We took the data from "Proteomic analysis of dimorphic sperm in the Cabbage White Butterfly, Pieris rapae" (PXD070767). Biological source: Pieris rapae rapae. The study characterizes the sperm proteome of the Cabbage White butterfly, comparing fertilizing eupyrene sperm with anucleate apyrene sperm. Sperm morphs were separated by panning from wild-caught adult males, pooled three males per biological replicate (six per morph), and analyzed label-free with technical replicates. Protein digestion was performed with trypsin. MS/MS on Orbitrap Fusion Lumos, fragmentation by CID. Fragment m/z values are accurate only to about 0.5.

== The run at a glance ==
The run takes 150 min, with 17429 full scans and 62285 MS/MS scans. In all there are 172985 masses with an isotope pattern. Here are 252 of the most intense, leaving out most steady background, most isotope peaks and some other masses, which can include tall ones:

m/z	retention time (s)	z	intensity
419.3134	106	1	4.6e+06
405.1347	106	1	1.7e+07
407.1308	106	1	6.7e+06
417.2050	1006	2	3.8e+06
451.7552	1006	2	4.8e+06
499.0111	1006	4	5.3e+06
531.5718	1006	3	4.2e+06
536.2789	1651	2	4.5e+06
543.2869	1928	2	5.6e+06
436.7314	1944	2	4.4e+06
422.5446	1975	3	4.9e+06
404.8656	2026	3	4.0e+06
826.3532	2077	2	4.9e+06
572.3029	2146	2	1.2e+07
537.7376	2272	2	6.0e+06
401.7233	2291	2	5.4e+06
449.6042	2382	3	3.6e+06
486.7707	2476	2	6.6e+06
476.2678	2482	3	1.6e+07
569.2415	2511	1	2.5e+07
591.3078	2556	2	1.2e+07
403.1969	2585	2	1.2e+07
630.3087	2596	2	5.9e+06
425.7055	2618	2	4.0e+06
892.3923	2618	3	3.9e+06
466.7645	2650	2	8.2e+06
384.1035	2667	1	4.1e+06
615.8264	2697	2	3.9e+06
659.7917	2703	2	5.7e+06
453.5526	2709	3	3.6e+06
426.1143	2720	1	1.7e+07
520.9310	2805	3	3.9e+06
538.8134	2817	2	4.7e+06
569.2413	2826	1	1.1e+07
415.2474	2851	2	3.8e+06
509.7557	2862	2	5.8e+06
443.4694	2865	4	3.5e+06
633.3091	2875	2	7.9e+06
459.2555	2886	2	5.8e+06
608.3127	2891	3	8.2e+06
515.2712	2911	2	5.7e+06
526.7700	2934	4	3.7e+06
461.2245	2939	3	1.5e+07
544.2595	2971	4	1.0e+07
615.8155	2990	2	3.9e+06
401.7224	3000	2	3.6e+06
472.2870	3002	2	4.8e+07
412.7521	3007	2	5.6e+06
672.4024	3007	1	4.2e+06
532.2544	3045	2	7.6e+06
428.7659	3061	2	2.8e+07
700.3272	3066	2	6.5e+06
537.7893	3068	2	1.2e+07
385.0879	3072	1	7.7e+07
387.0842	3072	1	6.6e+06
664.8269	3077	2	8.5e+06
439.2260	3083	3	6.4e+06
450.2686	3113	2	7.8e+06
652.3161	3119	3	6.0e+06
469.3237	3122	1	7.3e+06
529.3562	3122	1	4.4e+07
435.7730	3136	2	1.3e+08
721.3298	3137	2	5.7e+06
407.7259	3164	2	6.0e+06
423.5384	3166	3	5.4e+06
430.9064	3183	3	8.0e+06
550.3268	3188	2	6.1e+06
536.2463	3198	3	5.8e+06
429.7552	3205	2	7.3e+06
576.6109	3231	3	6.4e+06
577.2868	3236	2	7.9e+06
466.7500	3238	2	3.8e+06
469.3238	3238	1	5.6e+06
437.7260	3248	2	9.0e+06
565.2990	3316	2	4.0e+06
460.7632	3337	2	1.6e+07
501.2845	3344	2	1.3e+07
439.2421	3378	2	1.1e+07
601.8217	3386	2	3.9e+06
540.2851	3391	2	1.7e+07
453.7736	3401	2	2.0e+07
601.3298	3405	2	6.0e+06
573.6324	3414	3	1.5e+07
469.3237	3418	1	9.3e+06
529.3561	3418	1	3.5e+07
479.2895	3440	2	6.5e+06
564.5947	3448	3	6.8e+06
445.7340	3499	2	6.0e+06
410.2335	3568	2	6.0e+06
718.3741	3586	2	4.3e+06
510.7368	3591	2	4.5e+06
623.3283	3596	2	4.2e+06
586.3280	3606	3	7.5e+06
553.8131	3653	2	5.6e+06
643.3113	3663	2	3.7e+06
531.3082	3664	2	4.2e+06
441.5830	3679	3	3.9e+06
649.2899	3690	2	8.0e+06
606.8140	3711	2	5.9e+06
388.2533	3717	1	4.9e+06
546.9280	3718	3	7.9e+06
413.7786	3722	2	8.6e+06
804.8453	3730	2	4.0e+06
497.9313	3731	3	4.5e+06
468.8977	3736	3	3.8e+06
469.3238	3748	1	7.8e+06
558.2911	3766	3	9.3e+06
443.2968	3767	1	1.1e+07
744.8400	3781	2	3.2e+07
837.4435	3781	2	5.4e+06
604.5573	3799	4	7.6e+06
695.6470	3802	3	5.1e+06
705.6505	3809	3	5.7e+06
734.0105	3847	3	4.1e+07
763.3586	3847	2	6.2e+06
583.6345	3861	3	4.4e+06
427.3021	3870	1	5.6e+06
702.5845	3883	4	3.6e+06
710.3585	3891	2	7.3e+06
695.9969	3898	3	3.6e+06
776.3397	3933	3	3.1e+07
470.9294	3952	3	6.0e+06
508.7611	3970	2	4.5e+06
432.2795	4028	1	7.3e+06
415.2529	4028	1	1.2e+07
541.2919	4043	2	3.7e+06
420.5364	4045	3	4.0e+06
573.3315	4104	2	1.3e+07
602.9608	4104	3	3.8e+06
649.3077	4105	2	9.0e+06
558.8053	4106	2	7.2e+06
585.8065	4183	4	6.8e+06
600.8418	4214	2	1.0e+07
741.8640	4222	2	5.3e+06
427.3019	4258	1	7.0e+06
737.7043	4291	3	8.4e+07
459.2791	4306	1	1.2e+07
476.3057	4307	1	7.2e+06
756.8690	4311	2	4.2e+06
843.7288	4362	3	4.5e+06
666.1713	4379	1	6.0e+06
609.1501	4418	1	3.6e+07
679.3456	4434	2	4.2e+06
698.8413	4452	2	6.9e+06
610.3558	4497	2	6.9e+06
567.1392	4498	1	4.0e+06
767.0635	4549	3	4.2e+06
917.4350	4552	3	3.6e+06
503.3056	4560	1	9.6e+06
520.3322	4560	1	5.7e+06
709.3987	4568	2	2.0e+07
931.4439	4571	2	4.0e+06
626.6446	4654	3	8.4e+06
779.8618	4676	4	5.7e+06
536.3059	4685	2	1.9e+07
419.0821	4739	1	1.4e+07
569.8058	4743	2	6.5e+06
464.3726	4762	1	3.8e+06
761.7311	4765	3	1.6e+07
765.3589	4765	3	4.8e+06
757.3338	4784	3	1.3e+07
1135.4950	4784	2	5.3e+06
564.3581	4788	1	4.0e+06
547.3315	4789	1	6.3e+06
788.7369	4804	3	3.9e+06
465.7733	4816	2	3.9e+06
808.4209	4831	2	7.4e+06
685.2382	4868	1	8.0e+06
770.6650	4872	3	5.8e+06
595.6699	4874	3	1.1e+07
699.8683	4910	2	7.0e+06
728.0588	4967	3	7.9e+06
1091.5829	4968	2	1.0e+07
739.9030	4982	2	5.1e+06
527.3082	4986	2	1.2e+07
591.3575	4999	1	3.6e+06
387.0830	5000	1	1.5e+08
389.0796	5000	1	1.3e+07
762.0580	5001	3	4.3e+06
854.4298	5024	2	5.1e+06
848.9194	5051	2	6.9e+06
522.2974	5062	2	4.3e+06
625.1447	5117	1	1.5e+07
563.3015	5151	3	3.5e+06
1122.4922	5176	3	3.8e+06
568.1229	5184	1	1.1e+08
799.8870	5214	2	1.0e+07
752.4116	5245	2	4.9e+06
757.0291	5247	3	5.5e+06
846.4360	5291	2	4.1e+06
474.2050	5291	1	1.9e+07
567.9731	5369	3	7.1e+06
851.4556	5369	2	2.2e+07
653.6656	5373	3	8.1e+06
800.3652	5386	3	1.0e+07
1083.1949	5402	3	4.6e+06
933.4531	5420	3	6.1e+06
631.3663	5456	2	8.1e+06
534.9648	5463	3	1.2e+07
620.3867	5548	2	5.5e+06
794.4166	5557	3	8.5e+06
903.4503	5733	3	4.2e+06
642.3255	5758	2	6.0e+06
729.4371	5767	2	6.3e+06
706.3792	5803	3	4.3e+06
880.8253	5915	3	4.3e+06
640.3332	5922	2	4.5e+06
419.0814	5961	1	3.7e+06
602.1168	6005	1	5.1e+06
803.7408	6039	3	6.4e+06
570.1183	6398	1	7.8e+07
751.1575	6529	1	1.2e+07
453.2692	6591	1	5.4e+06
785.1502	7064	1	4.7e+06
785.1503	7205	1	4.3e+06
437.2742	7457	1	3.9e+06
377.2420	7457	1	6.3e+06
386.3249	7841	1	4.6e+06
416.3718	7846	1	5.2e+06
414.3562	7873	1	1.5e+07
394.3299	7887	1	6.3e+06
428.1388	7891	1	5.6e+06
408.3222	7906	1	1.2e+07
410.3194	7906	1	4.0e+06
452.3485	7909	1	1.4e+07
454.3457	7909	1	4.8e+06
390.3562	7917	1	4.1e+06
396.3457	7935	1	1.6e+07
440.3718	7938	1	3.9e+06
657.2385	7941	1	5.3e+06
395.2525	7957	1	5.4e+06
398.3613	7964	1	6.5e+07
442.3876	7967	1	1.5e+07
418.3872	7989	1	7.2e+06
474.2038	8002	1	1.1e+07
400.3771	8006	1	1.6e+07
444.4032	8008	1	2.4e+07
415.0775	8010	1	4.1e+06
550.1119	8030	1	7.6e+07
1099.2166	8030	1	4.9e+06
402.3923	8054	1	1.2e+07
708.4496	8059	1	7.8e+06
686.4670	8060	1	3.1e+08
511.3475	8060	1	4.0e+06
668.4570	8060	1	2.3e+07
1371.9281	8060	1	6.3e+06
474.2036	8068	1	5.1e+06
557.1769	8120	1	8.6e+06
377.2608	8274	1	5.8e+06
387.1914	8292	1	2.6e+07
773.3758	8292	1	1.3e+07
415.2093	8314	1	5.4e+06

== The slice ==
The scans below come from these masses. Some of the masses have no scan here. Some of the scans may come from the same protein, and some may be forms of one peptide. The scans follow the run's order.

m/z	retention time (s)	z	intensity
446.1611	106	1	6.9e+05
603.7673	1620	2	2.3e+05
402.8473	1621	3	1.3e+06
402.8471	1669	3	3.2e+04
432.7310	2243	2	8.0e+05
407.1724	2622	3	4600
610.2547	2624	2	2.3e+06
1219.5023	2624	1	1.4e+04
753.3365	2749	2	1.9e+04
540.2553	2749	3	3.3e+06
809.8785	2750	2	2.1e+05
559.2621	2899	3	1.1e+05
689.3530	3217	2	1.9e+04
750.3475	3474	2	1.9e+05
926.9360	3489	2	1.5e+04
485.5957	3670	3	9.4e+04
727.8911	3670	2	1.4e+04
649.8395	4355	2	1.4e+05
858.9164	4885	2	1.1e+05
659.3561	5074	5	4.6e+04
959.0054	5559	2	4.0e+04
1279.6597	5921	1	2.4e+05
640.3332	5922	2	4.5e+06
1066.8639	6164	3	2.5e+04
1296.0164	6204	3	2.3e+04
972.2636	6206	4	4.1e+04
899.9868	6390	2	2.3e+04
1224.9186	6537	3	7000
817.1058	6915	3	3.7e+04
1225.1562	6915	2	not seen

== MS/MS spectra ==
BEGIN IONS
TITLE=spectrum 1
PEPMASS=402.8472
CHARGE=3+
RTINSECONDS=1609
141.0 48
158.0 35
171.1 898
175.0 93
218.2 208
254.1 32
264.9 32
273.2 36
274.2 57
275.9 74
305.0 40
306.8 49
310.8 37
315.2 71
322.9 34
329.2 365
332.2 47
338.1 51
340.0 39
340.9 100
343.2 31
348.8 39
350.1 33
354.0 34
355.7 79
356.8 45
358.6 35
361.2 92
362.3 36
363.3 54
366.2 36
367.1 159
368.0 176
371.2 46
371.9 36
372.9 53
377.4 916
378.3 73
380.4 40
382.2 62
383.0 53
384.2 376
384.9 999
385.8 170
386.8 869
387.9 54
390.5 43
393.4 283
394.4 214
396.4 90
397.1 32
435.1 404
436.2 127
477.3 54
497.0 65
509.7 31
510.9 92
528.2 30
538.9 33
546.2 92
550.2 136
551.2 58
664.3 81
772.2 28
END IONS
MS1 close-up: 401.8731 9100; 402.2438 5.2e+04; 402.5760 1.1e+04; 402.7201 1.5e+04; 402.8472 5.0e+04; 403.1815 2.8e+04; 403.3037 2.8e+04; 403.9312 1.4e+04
Rank 1: RPAGDC[+57.0215]DPYR
Match confidence: 99%
Fragment ions: y(1) +R (175.0) | y(2) +Y (338.1) | y(3) +P (435.1) | y(3)(2+) (218.2) | y(4) +D (550.2) | y(5)(2+) +C[+57.0215] (355.7) | y(8)(2+) +AGD (477.3) | b(2) +RP (254.1) | b(4) +AG (382.2) | b(5) +D (497.0) | b(6)(2+) +C[+57.0215] (329.2) | b(7) +D (772.2) | b(7)(2+) (386.8) | y(3) isotope (436.2) | y(4) isotope (551.2)

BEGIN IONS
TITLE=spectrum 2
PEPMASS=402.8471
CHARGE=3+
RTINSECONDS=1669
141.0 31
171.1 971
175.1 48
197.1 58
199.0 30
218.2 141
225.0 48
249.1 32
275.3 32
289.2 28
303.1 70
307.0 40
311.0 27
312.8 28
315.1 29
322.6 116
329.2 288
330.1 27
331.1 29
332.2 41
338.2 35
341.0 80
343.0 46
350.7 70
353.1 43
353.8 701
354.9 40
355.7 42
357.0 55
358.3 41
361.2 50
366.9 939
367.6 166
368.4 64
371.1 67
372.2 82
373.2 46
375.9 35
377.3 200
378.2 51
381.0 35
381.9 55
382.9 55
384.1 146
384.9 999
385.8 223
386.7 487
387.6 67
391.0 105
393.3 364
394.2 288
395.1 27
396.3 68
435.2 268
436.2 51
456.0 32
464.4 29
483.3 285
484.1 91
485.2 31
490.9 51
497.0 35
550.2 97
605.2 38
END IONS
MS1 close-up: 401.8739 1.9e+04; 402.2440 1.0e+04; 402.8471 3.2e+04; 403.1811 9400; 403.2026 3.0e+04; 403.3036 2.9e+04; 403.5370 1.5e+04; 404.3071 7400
Same precursor as scan 1. Recurring here: that scan's b(6)(2+), b(7)(2+), y(1), y(2), y(3)(2+) and y(4).
Rank 1: RPAGDC[+57.0215]DPYR
Match confidence: 95%
Fragment ions: y(1) +R (175.1) | y(2) +Y (338.2) | y(3)(2+) +P (218.2) | y(4) +D (550.2) | b(6)(2+) (329.2) | b(7)(2+) +D (386.7) | y(3) or b(8)(2+) (435.2)

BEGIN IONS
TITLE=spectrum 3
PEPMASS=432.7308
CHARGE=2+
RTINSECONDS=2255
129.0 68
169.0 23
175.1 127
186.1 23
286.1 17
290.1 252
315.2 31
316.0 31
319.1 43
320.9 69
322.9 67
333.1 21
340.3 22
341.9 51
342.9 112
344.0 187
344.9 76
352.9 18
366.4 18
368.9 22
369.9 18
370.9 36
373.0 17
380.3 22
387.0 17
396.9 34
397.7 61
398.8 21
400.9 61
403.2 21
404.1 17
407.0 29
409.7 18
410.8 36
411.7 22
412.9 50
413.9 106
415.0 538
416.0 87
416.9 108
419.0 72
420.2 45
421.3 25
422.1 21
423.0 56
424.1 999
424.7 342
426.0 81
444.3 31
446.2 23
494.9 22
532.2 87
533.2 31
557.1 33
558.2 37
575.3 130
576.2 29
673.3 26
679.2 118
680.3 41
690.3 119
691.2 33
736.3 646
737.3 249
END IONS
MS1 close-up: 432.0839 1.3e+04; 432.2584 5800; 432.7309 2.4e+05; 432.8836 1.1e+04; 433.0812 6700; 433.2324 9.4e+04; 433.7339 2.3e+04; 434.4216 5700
Rank 1: KGFLEDR
Match confidence: 99%
Fragment ions: y(1) +R (175.1) | y(2) +D (290.1) | y(4) +LE (532.2) | y(5) +F (679.2) | y(6) +G (736.3) | b(2) +KG (186.1) | b(3) +F (333.1) | b(4) +L (446.2) | b(5) +E (575.3) | b(6) +D (690.3) | b(2)-17 (169.0) | b(3)-18 (315.2) | b(5)-17 (558.2) | b(6)-17 (673.3) | prec-18(2+) (424.1) | prec-17(2+) (424.7) | y(4) isotope (533.2) | b(5) isotope (576.2) | y(5) isotope (680.3) | b(6) isotope (691.2) | y(6) isotope (737.3)

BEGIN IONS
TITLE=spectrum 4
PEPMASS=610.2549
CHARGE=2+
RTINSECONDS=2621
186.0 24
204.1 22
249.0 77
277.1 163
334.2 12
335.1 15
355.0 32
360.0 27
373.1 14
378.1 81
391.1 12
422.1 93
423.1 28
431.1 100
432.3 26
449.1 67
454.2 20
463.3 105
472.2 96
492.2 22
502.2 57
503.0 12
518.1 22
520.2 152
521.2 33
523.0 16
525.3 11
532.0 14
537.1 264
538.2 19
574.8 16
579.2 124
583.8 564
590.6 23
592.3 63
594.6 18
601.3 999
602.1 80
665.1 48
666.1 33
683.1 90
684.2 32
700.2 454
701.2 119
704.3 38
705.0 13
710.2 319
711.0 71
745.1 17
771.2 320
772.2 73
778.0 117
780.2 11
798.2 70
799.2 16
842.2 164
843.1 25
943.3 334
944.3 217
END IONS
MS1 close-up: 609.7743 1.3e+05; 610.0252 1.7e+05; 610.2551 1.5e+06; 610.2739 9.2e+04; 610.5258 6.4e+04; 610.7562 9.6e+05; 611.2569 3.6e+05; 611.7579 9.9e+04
Rank 1: FETAAYDSC[+57.0215]R
Match confidence: 99%
Fragment ions: y(3) +SC[+57.0215]R (422.1) | y(4) +D (537.1) | y(5) +Y (700.2) | y(6) +A (771.2) | y(7) +A (842.2) | y(8) +T (943.3) | y(8)(2+) (472.2) | b(2) +FE (277.1) | b(3) +T (378.1) | b(4) +A (449.1) | b(5) +A (520.2) | b(7) +YD (798.2) | y(8)-18(2+) (463.3) | b(3)-18 (360.0) | b(4)-18 (431.1) | b(5)-18 (502.2) | b(6)-18 (665.1) | b(7)-18 (780.2) | a(2) (249.0) | a(5) (492.2) | b(6) or y(5)-17 (683.1) | prec-18(2+) (601.3) | y(3) isotope (423.1) | b(4)-18 isotope (432.3) | b(5)-18 isotope (503.0) | b(5) isotope (521.2) | y(4) isotope (538.2) | y(5) isotope (701.2) | y(6) isotope (772.2) | b(7) isotope (799.2) | y(7) isotope (843.1) | y(8) isotope (944.3)

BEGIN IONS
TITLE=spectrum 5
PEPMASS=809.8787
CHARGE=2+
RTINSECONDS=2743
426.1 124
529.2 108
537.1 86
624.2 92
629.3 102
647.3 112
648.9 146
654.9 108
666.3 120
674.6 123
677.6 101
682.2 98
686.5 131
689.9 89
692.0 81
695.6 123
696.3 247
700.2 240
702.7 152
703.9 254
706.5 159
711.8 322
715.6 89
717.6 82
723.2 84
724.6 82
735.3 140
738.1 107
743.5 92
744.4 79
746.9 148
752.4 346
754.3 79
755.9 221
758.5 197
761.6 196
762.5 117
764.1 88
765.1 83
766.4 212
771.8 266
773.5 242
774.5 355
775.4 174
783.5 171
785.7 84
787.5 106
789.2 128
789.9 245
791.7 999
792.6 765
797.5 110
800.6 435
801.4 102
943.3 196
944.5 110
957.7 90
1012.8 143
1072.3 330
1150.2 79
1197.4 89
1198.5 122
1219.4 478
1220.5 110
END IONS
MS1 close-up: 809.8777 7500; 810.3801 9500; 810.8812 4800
Compared with scan 4, this peptide measures about 399.25 Da heavier. Shared peaks include scan 4's y(4), y(5) and y(8).
Rank 1: LTGKFETAAYDSC[+57.0215]R
Match confidence: 99%
Fragment ions: y(4) (537.1) | y(5) +Y (700.2) | y(8) +TAA (943.3) | y(9) +E (1072.3) | y(10) +F (1219.4) | y(6)-17 (754.3) | b(5)-18 (529.2) | prec-18(2+) (800.6) | y(10) isotope (1220.5)

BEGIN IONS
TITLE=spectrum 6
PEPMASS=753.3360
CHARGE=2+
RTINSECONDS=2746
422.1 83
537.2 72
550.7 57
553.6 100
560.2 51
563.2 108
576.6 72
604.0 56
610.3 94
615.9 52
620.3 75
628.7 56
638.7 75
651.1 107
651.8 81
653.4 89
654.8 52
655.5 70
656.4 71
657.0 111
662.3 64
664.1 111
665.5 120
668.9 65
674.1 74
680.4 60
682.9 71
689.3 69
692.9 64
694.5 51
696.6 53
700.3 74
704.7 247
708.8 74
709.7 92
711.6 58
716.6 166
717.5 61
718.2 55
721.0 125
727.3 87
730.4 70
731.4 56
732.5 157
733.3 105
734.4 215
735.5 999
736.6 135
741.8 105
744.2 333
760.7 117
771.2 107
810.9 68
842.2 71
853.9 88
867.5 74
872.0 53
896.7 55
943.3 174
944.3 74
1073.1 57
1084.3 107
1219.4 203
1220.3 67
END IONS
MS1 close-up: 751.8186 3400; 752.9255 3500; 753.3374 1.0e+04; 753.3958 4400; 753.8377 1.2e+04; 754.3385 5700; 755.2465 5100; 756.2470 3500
Compared with scan 5, the neutral mass is about 113.09 Da lighter. The two peak together, so the shorter may have broken off the longer in the ion source. Recurring here: that scan's y(4), y(5), y(8) and y(10).
Rank 1: TGKFETAAYDSC[+57.0215]R
Match confidence: 99%
Fragment ions: y(3) +SC[+57.0215]R (422.1) | y(4) +D (537.2) | y(5) +Y (700.3) | y(6) +A (771.2) | y(7) +A (842.2) | y(8) +T (943.3) | y(10) +FE (1219.4) | y(10)(2+) (610.3) | b(5) (563.2) | b(7) +TA (735.5) | b(10) +AYD (1084.3) | b(7)-17 (718.2) | prec-18(2+) (744.2) | b(7) isotope (736.6) | y(8) isotope (944.3) | y(10) isotope (1220.3)

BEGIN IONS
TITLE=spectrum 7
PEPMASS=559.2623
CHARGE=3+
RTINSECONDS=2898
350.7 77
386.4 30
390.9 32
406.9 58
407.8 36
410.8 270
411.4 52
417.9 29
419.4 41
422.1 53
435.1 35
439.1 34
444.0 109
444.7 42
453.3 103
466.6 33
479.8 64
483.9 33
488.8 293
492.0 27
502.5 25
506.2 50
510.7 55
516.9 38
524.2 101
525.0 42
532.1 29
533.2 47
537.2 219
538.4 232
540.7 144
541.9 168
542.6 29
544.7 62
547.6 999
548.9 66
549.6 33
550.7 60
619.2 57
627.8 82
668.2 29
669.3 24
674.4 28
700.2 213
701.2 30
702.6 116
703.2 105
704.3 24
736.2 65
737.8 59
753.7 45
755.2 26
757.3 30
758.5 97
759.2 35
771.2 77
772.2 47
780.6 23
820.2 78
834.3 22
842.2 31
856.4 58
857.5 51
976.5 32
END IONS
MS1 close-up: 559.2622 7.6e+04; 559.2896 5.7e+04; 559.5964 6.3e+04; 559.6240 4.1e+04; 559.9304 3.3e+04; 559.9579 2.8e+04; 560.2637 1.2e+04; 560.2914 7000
Against scan 6, this peptide measures about 170.11 Da heavier. The peaks in common include that scan's y(3), y(4), y(5), y(6) and y(7).
Rank 1: [+57.0215]-LTGKFETAAYDSC[+57.0215]R
Match confidence: 70%
Other possibilities: something unlisted - 30%
Fragment ions: y(3) +SC[+57.0215]R (422.1) | y(4) +D (537.2) | y(5) +Y (700.2) | y(6) +A (771.2) | y(7) +A (842.2) | y(12)(2+) (702.6) | b(7) (834.3) | b(8)(2+) +A (453.3) | b(9) +A (976.5) | b(9)(2+) (488.8) | b(11)(2+) +YD (627.8) | y(11)-18(3+) or b(8)-18(2+) (444.0) | y(5) isotope (701.2) | y(6) isotope (772.2)

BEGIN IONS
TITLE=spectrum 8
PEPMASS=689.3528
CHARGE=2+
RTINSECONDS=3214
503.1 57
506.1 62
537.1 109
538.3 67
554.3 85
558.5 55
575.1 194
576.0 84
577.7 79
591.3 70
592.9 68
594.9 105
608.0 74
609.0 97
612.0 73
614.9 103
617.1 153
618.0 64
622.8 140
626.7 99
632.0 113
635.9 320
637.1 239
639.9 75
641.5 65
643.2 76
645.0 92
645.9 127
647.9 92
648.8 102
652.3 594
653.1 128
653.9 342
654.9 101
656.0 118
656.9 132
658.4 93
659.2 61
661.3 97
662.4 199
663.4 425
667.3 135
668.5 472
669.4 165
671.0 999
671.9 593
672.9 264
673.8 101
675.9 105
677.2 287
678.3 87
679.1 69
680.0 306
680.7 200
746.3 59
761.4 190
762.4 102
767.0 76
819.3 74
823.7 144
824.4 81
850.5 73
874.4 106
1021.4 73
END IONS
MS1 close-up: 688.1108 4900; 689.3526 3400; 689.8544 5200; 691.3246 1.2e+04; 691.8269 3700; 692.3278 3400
Rank 1: VEQFLANEAAGTK
Match confidence: 98%
Fragment ions: y(8) (761.4) | y(9) +L (874.4) | y(12)(2+) +EQF (639.9) | prec-18(2+) (680.0) | y(8) isotope (762.4)

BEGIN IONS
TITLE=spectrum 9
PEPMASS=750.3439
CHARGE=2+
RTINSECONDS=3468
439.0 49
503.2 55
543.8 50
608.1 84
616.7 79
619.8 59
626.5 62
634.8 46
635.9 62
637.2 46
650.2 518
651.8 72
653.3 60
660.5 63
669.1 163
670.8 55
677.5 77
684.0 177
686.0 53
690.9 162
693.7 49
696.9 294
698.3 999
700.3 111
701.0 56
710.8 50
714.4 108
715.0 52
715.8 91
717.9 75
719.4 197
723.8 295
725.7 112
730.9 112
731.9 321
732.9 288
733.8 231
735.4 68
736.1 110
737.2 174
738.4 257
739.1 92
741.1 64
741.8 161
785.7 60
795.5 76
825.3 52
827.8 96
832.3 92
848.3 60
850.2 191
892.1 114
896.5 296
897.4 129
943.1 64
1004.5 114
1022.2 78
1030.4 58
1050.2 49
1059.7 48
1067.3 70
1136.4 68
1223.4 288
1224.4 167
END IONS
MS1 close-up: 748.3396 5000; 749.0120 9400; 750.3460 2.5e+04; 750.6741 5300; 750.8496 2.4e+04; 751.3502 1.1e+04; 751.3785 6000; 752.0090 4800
Rank 1: LYSEDELPQDYK
Match confidence: 98%
Fragment ions: y(5) (650.2) | y(9) (1136.4) | y(10) +S (1223.4) | y(11)(2+) +Y (693.7) | b(5) (608.1) | b(6) +E (737.2) | b(7) +L (850.2) | b(7)-18 (832.3) | y(10) isotope (1224.4)

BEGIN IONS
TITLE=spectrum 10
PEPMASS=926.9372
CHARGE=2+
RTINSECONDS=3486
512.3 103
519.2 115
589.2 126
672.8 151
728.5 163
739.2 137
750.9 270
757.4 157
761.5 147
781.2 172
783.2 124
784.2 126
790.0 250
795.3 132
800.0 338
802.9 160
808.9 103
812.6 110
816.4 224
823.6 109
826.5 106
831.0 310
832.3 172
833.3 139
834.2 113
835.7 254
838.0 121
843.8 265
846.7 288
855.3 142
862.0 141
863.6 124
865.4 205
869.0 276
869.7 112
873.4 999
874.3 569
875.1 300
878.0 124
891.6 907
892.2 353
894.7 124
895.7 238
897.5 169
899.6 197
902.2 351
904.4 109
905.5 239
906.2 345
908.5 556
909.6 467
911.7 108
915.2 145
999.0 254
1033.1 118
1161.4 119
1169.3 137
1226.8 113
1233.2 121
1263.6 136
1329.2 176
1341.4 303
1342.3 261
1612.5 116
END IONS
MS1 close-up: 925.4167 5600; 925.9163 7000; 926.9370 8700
Rank 1: GDIIIDGGNSQYTDTQR
Match confidence: 90%
Fragment ions: y(4) (519.2) | y(6) +YT (783.2) | y(7) +Q (911.7) | y(10) +GNS (1169.3) | y(11) +G (1226.8) | y(12) +D (1341.4) | b(5) (512.3) | b(9) (855.3) | y(12) isotope (1342.3)

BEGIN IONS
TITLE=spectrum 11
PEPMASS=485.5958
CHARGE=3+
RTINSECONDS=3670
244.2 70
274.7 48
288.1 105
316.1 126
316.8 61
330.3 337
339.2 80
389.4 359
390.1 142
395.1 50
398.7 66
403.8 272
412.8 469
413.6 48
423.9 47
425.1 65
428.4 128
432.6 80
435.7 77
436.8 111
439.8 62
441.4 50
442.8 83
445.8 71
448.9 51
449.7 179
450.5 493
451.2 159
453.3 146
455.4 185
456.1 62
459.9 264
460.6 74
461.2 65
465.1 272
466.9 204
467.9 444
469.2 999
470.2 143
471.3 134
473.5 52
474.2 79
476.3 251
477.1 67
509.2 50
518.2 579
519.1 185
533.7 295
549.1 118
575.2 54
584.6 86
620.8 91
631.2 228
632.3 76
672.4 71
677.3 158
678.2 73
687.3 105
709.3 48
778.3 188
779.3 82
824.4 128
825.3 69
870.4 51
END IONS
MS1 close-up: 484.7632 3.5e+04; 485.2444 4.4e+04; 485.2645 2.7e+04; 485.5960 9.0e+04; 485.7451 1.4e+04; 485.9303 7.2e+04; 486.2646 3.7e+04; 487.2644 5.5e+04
Rank 1: RAYGTQFIETLR
Match confidence: 99%
Fragment ions: y(2) +LR (288.1) | y(4) +ET (518.2) | y(5) +I (631.2) | y(6) +F (778.3) | y(6)(2+) (390.1) | b(5) (549.1) | b(6) +Q (677.3) | b(6)(2+) (339.2) | b(7) +F (824.4) | b(7)(2+) (412.8) | b(8)(2+) +I (469.2) | b(9)(2+) +E (533.7) | b(10)(2+) +T (584.6) | b(6)-18(2+) (330.3) | b(7)-18(2+) (403.8) | y(4) isotope (519.1) | y(5) isotope (632.3) | b(6) isotope (678.2) | y(6) isotope (779.3) | b(7) isotope (825.3)

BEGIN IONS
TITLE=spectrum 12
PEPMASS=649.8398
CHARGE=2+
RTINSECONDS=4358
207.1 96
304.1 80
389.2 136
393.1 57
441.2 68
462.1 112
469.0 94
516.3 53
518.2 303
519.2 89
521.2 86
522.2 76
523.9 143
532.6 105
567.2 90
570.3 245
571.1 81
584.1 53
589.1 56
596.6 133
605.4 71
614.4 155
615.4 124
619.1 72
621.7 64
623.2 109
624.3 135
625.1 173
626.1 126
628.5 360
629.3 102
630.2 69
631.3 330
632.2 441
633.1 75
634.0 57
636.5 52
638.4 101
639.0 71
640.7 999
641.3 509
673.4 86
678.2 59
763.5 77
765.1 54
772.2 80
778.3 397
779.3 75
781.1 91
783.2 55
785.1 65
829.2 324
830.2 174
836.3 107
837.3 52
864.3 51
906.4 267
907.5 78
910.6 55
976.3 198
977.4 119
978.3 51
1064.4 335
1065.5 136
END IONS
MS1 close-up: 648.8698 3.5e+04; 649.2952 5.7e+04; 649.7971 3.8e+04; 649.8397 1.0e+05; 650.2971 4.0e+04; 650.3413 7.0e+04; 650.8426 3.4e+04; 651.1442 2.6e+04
Against scan 11, this peptide measures about 156.10 Da lighter. The peaks in common include that scan's y(4), y(5) and y(6). Moved by the same mass: that scan's b(5) to 393.1 (b(4) here), b(6) to 521.2 (b(5) here).
Rank 1: AYGTQFIETLR
Match confidence: 99%
Fragment ions: y(3) +TLR (389.2) | y(4) +E (518.2) | y(5) +I (631.3) | y(6) +F (778.3) | y(7) +Q (906.4) | y(9) +GT (1064.4) | y(10)(2+) +Y (614.4) | b(4) (393.1) | b(5) +Q (521.2) | a(2) (207.1) | prec-18(2+) (640.7) | y(4) isotope (519.2) | y(6) isotope (779.3) | y(7) isotope (907.5) | y(9) isotope (1065.5)

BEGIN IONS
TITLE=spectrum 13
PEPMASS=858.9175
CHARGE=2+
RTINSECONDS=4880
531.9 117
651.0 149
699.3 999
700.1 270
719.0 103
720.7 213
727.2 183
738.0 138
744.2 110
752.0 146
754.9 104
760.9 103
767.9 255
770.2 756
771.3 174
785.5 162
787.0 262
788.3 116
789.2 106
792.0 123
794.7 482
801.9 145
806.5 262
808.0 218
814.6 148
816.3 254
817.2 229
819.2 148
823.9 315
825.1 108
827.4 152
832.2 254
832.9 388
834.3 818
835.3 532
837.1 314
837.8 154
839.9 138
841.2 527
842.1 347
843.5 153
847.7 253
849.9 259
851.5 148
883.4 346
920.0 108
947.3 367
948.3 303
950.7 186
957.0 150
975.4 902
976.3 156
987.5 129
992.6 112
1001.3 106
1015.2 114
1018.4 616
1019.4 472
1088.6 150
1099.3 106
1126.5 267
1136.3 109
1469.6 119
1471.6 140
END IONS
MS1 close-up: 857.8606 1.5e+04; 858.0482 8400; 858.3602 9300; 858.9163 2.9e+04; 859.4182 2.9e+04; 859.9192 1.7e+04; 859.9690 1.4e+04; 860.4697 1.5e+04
Rank 1: [+42.0106]-SGGLDNLALNEEDVTK
Match confidence: 90%
Fragment ions: y(7) (834.3) | y(8) +L (947.3) | y(9) +A (1018.4) | y(15)(2+) (794.7) | b(7) (699.3) | b(8) +A (770.2) | b(9) +L (883.4) | b(11) +NE (1126.5) | b(14) +EDV (1469.6) | y(7)-18 (816.3) | prec-18(2+) (849.9) | b(7) isotope (700.1) | b(8) isotope (771.3) | y(7) isotope (835.3) | y(9) isotope (1019.4)

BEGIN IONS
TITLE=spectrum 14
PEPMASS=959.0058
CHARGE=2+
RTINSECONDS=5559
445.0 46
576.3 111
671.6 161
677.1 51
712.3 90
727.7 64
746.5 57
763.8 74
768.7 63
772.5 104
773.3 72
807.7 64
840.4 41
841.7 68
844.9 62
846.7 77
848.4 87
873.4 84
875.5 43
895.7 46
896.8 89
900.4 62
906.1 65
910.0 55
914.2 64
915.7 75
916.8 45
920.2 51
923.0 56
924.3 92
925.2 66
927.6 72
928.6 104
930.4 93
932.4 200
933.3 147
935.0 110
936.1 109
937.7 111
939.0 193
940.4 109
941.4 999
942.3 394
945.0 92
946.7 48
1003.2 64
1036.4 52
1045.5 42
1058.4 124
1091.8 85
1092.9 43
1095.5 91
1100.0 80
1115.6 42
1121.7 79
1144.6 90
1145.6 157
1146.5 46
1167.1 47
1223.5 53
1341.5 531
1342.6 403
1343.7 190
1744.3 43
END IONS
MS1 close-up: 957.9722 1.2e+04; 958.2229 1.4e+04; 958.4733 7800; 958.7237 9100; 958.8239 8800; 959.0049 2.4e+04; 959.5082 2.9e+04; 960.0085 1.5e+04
Rank 1: DLSFLPVSGQTGQGLLER
Match confidence: 90%
Fragment ions: y(8) (873.4) | y(10) +GQ (1058.4) | y(13) +PVS (1341.5) | y(13)(2+) (671.6) | y(16)(2+) +SFL (844.9) | b(5) (576.3) | b(4)-18 (445.0) | y(7) or b(7) (772.5) | y(11) or b(11) (1145.6) | y(13) isotope (1342.6)

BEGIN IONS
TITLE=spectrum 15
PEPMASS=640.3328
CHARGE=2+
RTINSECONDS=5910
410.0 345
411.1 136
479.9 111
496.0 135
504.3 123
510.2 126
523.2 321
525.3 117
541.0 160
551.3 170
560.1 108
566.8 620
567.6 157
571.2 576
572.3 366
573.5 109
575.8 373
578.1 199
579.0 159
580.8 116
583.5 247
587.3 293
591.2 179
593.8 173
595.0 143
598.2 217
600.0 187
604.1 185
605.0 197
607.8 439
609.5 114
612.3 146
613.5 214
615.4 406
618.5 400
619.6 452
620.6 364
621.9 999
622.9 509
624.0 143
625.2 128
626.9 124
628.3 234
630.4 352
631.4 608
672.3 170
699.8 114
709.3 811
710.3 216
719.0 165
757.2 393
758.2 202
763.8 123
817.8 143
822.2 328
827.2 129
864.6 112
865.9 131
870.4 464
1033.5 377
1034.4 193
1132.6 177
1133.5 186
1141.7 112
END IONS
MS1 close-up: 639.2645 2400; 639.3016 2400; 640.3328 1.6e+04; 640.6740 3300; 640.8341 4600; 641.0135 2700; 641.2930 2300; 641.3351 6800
Rank 1: IC[+57.0215]ALLGEIYVE
Match confidence: 99%
Fragment ions: y(3) +YVE (410.0) | y(4) +I (523.2) | y(6) +GE (709.3) | y(7) +L (822.2) | b(5) (571.2) | b(6) +G (628.3) | b(7) +E (757.2) | b(8) +I (870.4) | b(9) +Y (1033.5) | b(10) +V (1132.6) | prec-18(2+) (631.4) | y(3) isotope (411.1) | y(6) isotope (710.3) | b(7) isotope (758.2) | b(9) isotope (1034.4)

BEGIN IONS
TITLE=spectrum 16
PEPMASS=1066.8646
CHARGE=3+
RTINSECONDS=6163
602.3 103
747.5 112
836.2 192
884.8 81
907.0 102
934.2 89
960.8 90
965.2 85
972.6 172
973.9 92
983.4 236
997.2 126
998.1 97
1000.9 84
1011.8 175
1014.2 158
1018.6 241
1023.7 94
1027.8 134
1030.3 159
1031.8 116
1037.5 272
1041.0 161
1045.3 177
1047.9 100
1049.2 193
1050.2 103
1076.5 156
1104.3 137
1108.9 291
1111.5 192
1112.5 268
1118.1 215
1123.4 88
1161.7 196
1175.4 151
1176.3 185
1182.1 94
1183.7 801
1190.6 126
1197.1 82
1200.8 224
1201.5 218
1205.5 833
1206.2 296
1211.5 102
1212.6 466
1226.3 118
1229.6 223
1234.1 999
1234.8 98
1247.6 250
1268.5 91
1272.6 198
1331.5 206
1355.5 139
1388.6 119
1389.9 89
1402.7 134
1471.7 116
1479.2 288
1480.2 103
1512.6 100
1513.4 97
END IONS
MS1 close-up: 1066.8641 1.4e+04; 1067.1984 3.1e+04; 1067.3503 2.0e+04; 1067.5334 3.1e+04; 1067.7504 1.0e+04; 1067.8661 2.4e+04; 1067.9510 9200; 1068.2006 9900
Rank 1: IKPFC[+57.0215]TSMPIGLSGGWNQIQFNLADFTR
Match confidence: 90%
Fragment ions: y(7) (836.2) | y(8) +F (983.4) | y(9) +Q (1111.5) | y(26)(2+) (1479.2) | b(10) (1175.4) | b(21)(2+) (1182.1) | b(24)(2+) +NLA (1331.5) | b(25)(2+) +D (1388.6) | b(27)(2+) +FT (1512.6)

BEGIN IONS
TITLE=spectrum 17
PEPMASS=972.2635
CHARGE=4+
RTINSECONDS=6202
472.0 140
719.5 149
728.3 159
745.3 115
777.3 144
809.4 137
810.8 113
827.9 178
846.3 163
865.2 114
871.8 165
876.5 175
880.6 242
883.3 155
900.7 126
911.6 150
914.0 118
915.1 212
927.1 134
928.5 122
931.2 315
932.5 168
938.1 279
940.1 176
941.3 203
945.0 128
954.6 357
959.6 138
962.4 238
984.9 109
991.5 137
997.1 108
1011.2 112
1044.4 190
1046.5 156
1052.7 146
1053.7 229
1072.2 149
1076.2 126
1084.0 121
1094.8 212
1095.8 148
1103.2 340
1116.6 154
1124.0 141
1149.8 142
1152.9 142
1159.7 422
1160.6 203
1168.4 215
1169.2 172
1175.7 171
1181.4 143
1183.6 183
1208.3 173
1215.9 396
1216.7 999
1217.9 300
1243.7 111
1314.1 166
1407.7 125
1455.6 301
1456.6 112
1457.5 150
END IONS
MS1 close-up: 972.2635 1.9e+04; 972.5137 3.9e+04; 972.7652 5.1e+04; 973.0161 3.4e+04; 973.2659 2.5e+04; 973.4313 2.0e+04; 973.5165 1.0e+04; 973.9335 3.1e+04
Rank 1: LLIVLDPAQDHQPITEASYVNIPVIALC[+57.0215]NTDSPLR
Match confidence: 90%
Fragment ions: y(8) (962.4) | y(13) (1455.6) | y(20)(2+) (1116.6) | b(21)(2+) (1159.7) | b(24)(2+) +IPV (1314.1) | b(22)(2+) or b(11) (1215.9) | y(13) isotope (1456.6)

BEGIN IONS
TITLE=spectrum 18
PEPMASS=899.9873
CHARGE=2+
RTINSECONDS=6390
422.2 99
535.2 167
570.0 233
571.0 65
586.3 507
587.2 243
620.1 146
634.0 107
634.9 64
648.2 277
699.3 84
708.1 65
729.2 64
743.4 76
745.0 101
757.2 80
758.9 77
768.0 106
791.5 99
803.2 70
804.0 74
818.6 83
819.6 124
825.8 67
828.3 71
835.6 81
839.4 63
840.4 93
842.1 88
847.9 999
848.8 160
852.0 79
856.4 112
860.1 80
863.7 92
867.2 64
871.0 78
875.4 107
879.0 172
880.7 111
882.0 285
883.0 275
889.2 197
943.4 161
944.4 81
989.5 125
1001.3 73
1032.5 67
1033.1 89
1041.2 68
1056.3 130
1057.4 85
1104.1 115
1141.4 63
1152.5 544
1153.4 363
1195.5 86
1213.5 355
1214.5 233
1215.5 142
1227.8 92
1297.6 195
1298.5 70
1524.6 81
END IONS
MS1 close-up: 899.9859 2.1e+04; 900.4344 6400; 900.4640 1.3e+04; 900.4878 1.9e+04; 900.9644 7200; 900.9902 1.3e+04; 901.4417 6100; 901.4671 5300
Rank 1: GPSFIQLIDELPSLNR
Match confidence: 90%
Fragment ions: y(5) (586.3) | y(6) +L (699.3) | y(7) +E (828.3) | y(8) +D (943.4) | y(11) +QLI (1297.6) | b(7) (743.4) | b(8) +I (856.4) | b(11) +DEL (1213.5) | y(10)-17 (1152.5) | b(8)-17 (839.4) | b(11)-18 (1195.5) | y(5) isotope (587.2) | y(8) isotope (944.4) | y(10)-17 isotope (1153.4) | b(11) isotope (1214.5) | y(11) isotope (1298.5)

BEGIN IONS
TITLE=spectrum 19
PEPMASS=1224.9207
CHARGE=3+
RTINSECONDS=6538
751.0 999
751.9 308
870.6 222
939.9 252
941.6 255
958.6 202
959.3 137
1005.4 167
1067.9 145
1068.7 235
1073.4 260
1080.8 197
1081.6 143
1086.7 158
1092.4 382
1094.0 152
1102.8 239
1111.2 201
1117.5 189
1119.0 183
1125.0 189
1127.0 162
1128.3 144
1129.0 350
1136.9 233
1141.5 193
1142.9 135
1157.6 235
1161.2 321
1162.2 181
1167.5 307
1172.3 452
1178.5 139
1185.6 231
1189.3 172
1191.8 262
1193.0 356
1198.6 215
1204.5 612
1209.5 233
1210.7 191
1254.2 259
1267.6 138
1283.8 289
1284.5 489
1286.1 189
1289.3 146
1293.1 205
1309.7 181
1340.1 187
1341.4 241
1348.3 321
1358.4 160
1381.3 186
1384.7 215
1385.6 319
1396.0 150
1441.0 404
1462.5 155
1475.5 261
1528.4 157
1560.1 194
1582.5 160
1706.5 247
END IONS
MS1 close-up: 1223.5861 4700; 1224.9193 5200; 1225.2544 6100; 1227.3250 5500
Rank 1: NTYQNGLLSIFYSC[+57.0215]GSNPLAIWDMEVQN[+0.9840]GHIK picked at isotope +2
Match confidence: 45%
Other possibilities: NTYQNGLLSIFYSC[+57.0215]GSNPLAIWDMEVQNGHIK picked at isotope +3 - 10%; something unlisted - 45%
Fragment ions under the best match: y(18)(2+) (1005.4) | y(20)(2+) +SC[+57.0215] (1129.0) | y(22)(2+) +FY (1284.5) | y(25)(2+) +LSI (1441.0) | b(21)(2+) (1157.6) | b(30)(2+) (1706.5) | b(10)-18 (1086.7)

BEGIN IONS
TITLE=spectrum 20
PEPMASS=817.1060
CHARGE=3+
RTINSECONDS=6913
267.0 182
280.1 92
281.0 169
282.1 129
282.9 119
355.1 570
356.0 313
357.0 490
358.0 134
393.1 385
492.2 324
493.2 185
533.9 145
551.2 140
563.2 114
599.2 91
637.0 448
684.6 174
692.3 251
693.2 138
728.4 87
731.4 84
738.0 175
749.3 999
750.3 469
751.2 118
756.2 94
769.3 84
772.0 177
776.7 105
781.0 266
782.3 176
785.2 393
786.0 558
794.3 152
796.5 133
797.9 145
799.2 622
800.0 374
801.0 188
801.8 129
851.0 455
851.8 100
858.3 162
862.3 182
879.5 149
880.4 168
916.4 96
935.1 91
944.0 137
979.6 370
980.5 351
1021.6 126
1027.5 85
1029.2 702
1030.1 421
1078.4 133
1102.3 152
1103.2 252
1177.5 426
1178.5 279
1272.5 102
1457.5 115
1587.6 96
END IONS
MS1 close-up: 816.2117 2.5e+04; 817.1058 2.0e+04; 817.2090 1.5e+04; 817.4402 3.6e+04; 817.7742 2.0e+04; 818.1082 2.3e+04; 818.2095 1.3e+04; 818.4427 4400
Rank 1: WTGISALEYGVPVTLIGEAVFAR
Match confidence: 90%
Fragment ions: y(3) +FAR (393.1) | y(4) +V (492.2) | y(5) +A (563.2) | y(6) +E (692.3) | y(7) +G (749.3) | y(8) +I (862.3) | y(12) (1272.5) | y(12)(2+) (637.0) | y(15)(2+) +YGV (796.5) | b(8) (858.3) | b(10) +YG (1078.4) | b(11) +V (1177.5) | b(14)(2+) +PVT (738.0) | b(15) +L (1587.6) | b(15)(2+) (794.3) | b(16)(2+) +I (851.0) | b(17)(2+) +G (879.5) | b(19)(2+) +EA (979.6) | b(20)(2+) +V (1029.2) | b(21)(2+) +F (1102.3) | y(7)-18 (731.4) | b(18)-18(2+) (935.1) | b(18)(2+) or y(18)-18(2+) (944.0) | y(6) isotope (693.2) | y(7) isotope (750.3) | b(11) isotope (1178.5)

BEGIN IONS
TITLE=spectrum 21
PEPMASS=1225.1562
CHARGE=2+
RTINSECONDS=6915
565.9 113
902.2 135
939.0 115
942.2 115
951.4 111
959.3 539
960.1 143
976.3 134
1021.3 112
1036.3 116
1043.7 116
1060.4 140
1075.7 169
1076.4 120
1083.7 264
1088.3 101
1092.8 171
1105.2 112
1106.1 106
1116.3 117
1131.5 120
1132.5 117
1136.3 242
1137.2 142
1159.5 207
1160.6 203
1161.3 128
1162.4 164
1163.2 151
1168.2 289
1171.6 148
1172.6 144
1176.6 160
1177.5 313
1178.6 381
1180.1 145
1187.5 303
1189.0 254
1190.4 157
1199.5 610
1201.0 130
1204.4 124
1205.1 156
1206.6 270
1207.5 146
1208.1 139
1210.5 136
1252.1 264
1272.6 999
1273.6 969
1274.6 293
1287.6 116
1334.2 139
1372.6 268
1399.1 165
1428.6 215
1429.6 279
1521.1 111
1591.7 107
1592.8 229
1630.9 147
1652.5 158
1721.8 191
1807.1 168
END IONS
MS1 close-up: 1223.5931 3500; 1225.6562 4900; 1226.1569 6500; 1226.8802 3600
Rank 1: WTGISALEYGVPVTLIGEAVFAR
Match confidence: 90%
Fragment ions: y(10) (1076.4) | y(12) +PV (1272.6) | y(14) +GV (1428.6) | y(15) +Y (1591.7) | b(9) (1021.3) | b(11) +GV (1177.5) | b(10)-18 (1060.4) | b(11)-18 (1159.5) | y(12) isotope (1273.6)

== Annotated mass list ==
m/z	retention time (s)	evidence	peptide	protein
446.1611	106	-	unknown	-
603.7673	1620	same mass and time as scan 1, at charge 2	RPAGDC[+57.0215]DPYR	glutamine synthetase (A0A220K8L0)
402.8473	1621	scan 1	RPAGDC[+57.0215]DPYR	glutamine synthetase (A0A220K8L0)
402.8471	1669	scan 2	RPAGDC[+57.0215]DPYR	glutamine synthetase (A0A220K8L0)
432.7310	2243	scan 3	KGFLEDR	glutamine synthetase (A0A220K8L0)
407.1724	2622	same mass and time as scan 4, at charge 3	FETAAYDSC[+57.0215]R	glutamine synthetase (A0A220K8L0)
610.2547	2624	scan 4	FETAAYDSC[+57.0215]R	glutamine synthetase (A0A220K8L0)
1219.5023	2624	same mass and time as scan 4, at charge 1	FETAAYDSC[+57.0215]R	glutamine synthetase (A0A220K8L0)
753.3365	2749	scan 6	TGKFETAAYDSC[+57.0215]R	glutamine synthetase (A0A220K8L0)
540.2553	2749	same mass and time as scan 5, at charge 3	LTGKFETAAYDSC[+57.0215]R	glutamine synthetase (A0A220K8L0)
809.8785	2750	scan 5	LTGKFETAAYDSC[+57.0215]R	glutamine synthetase (A0A220K8L0)
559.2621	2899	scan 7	[+57.0215]-LTGKFETAAYDSC[+57.0215]R (uncertain)	glutamine synthetase (A0A220K8L0), if the peptide is right
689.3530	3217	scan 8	VEQFLANEAAGTK	6-phosphogluconate dehydrogenase, decarboxylating (A0A9P0U3U3)
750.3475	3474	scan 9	LYSEDELPQDYK	CFA20 domain-containing protein (A0A9P0TCQ1)
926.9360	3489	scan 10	GDIIIDGGNSQYTDTQR	6-phosphogluconate dehydrogenase, decarboxylating (A0A9P0U3U3)
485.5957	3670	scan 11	RAYGTQFIETLR	CFA20 domain-containing protein (A0A9P0TCQ1)
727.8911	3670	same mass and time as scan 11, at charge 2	RAYGTQFIETLR	CFA20 domain-containing protein (A0A9P0TCQ1)
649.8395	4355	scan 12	AYGTQFIETLR	CFA20 domain-containing protein (A0A9P0TCQ1)
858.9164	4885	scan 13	[+42.0106]-SGGLDNLALNEEDVTK	Small ribosomal subunit protein uS2 (A0A9P0XAW3)
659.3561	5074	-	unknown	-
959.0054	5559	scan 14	DLSFLPVSGQTGQGLLER	Tr-type G domain-containing protein (A0A821WBD1)
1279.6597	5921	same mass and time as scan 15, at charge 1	IC[+57.0215]ALLGEIYVE	glutamine synthetase (A0A220K8L0)
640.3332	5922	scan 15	IC[+57.0215]ALLGEIYVE	glutamine synthetase (A0A220K8L0)
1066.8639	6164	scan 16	IKPFC[+57.0215]TSMPIGLSGGWNQIQFNLADFTR	CFA20 domain-containing protein (A0A9P0TCQ1)
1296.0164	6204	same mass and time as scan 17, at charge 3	LLIVLDPAQDHQPITEASYVNIPVIALC[+57.0215]NTDSPLR	Small ribosomal subunit protein uS2 (A0A9P0XAW3)
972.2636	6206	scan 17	LLIVLDPAQDHQPITEASYVNIPVIALC[+57.0215]NTDSPLR	Small ribosomal subunit protein uS2 (A0A9P0XAW3)
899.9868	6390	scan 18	GPSFIQLIDELPSLNR	Tr-type G domain-containing protein (A0A821WBD1)
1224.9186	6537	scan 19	NTYQNGLLSIFYSC[+57.0215]GSNPLAIWDMEVQN[+0.9840]GHIK picked at isotope +2 (only a guess)	CFA20 domain-containing protein (A0A9P0TCQ1), if the peptide is right
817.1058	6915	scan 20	WTGISALEYGVPVTLIGEAVFAR	6-phosphogluconate dehydrogenase, decarboxylating (A0A9P0U3U3)
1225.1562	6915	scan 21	WTGISALEYGVPVTLIGEAVFAR	6-phosphogluconate dehydrogenase, decarboxylating (A0A9P0U3U3)

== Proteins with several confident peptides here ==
- Scans 1, 2, 3, 4, 5, 6 and 15: 6 peptides of glutamine synthetase (A0A220K8L0, Pieris rapae). These scans cover residues 348-361 and 382-409 of its 409 residues. Scan 7 may belong here too.
- Scans 8, 10, 20 and 21: 3 peptides of 6-phosphogluconate dehydrogenase, decarboxylating (PIBRA_LOCUS14327, A0A9P0U3U3, Pieris brassicae). These scans cover residues 41-53, 97-113 and 267-289 of its 483 residues.
- Scans 9, 11, 12 and 16: 4 peptides of CFA20 domain-containing protein (PIBRA_LOCUS5955, A0A9P0TCQ1, Pieris brassicae). These scans cover residues 113-152 and 170-181 of its 303 residues. Scan 19 may belong here too.
- Scans 13 and 17: 2 peptides of Small ribosomal subunit protein uS2 (PIBRA_LOCUS6149, A0A9P0XAW3, Pieris brassicae). These scans cover residues 17-32 and 136-170 of its 315 residues.
- Scans 14 and 18: 2 peptides of Tr-type G domain-containing protein (PMACD_LOCUS13123, A0A821WBD1, Pieris macdunnoughi). These scans cover residues 357-374 and 385-400 of its 600 residues.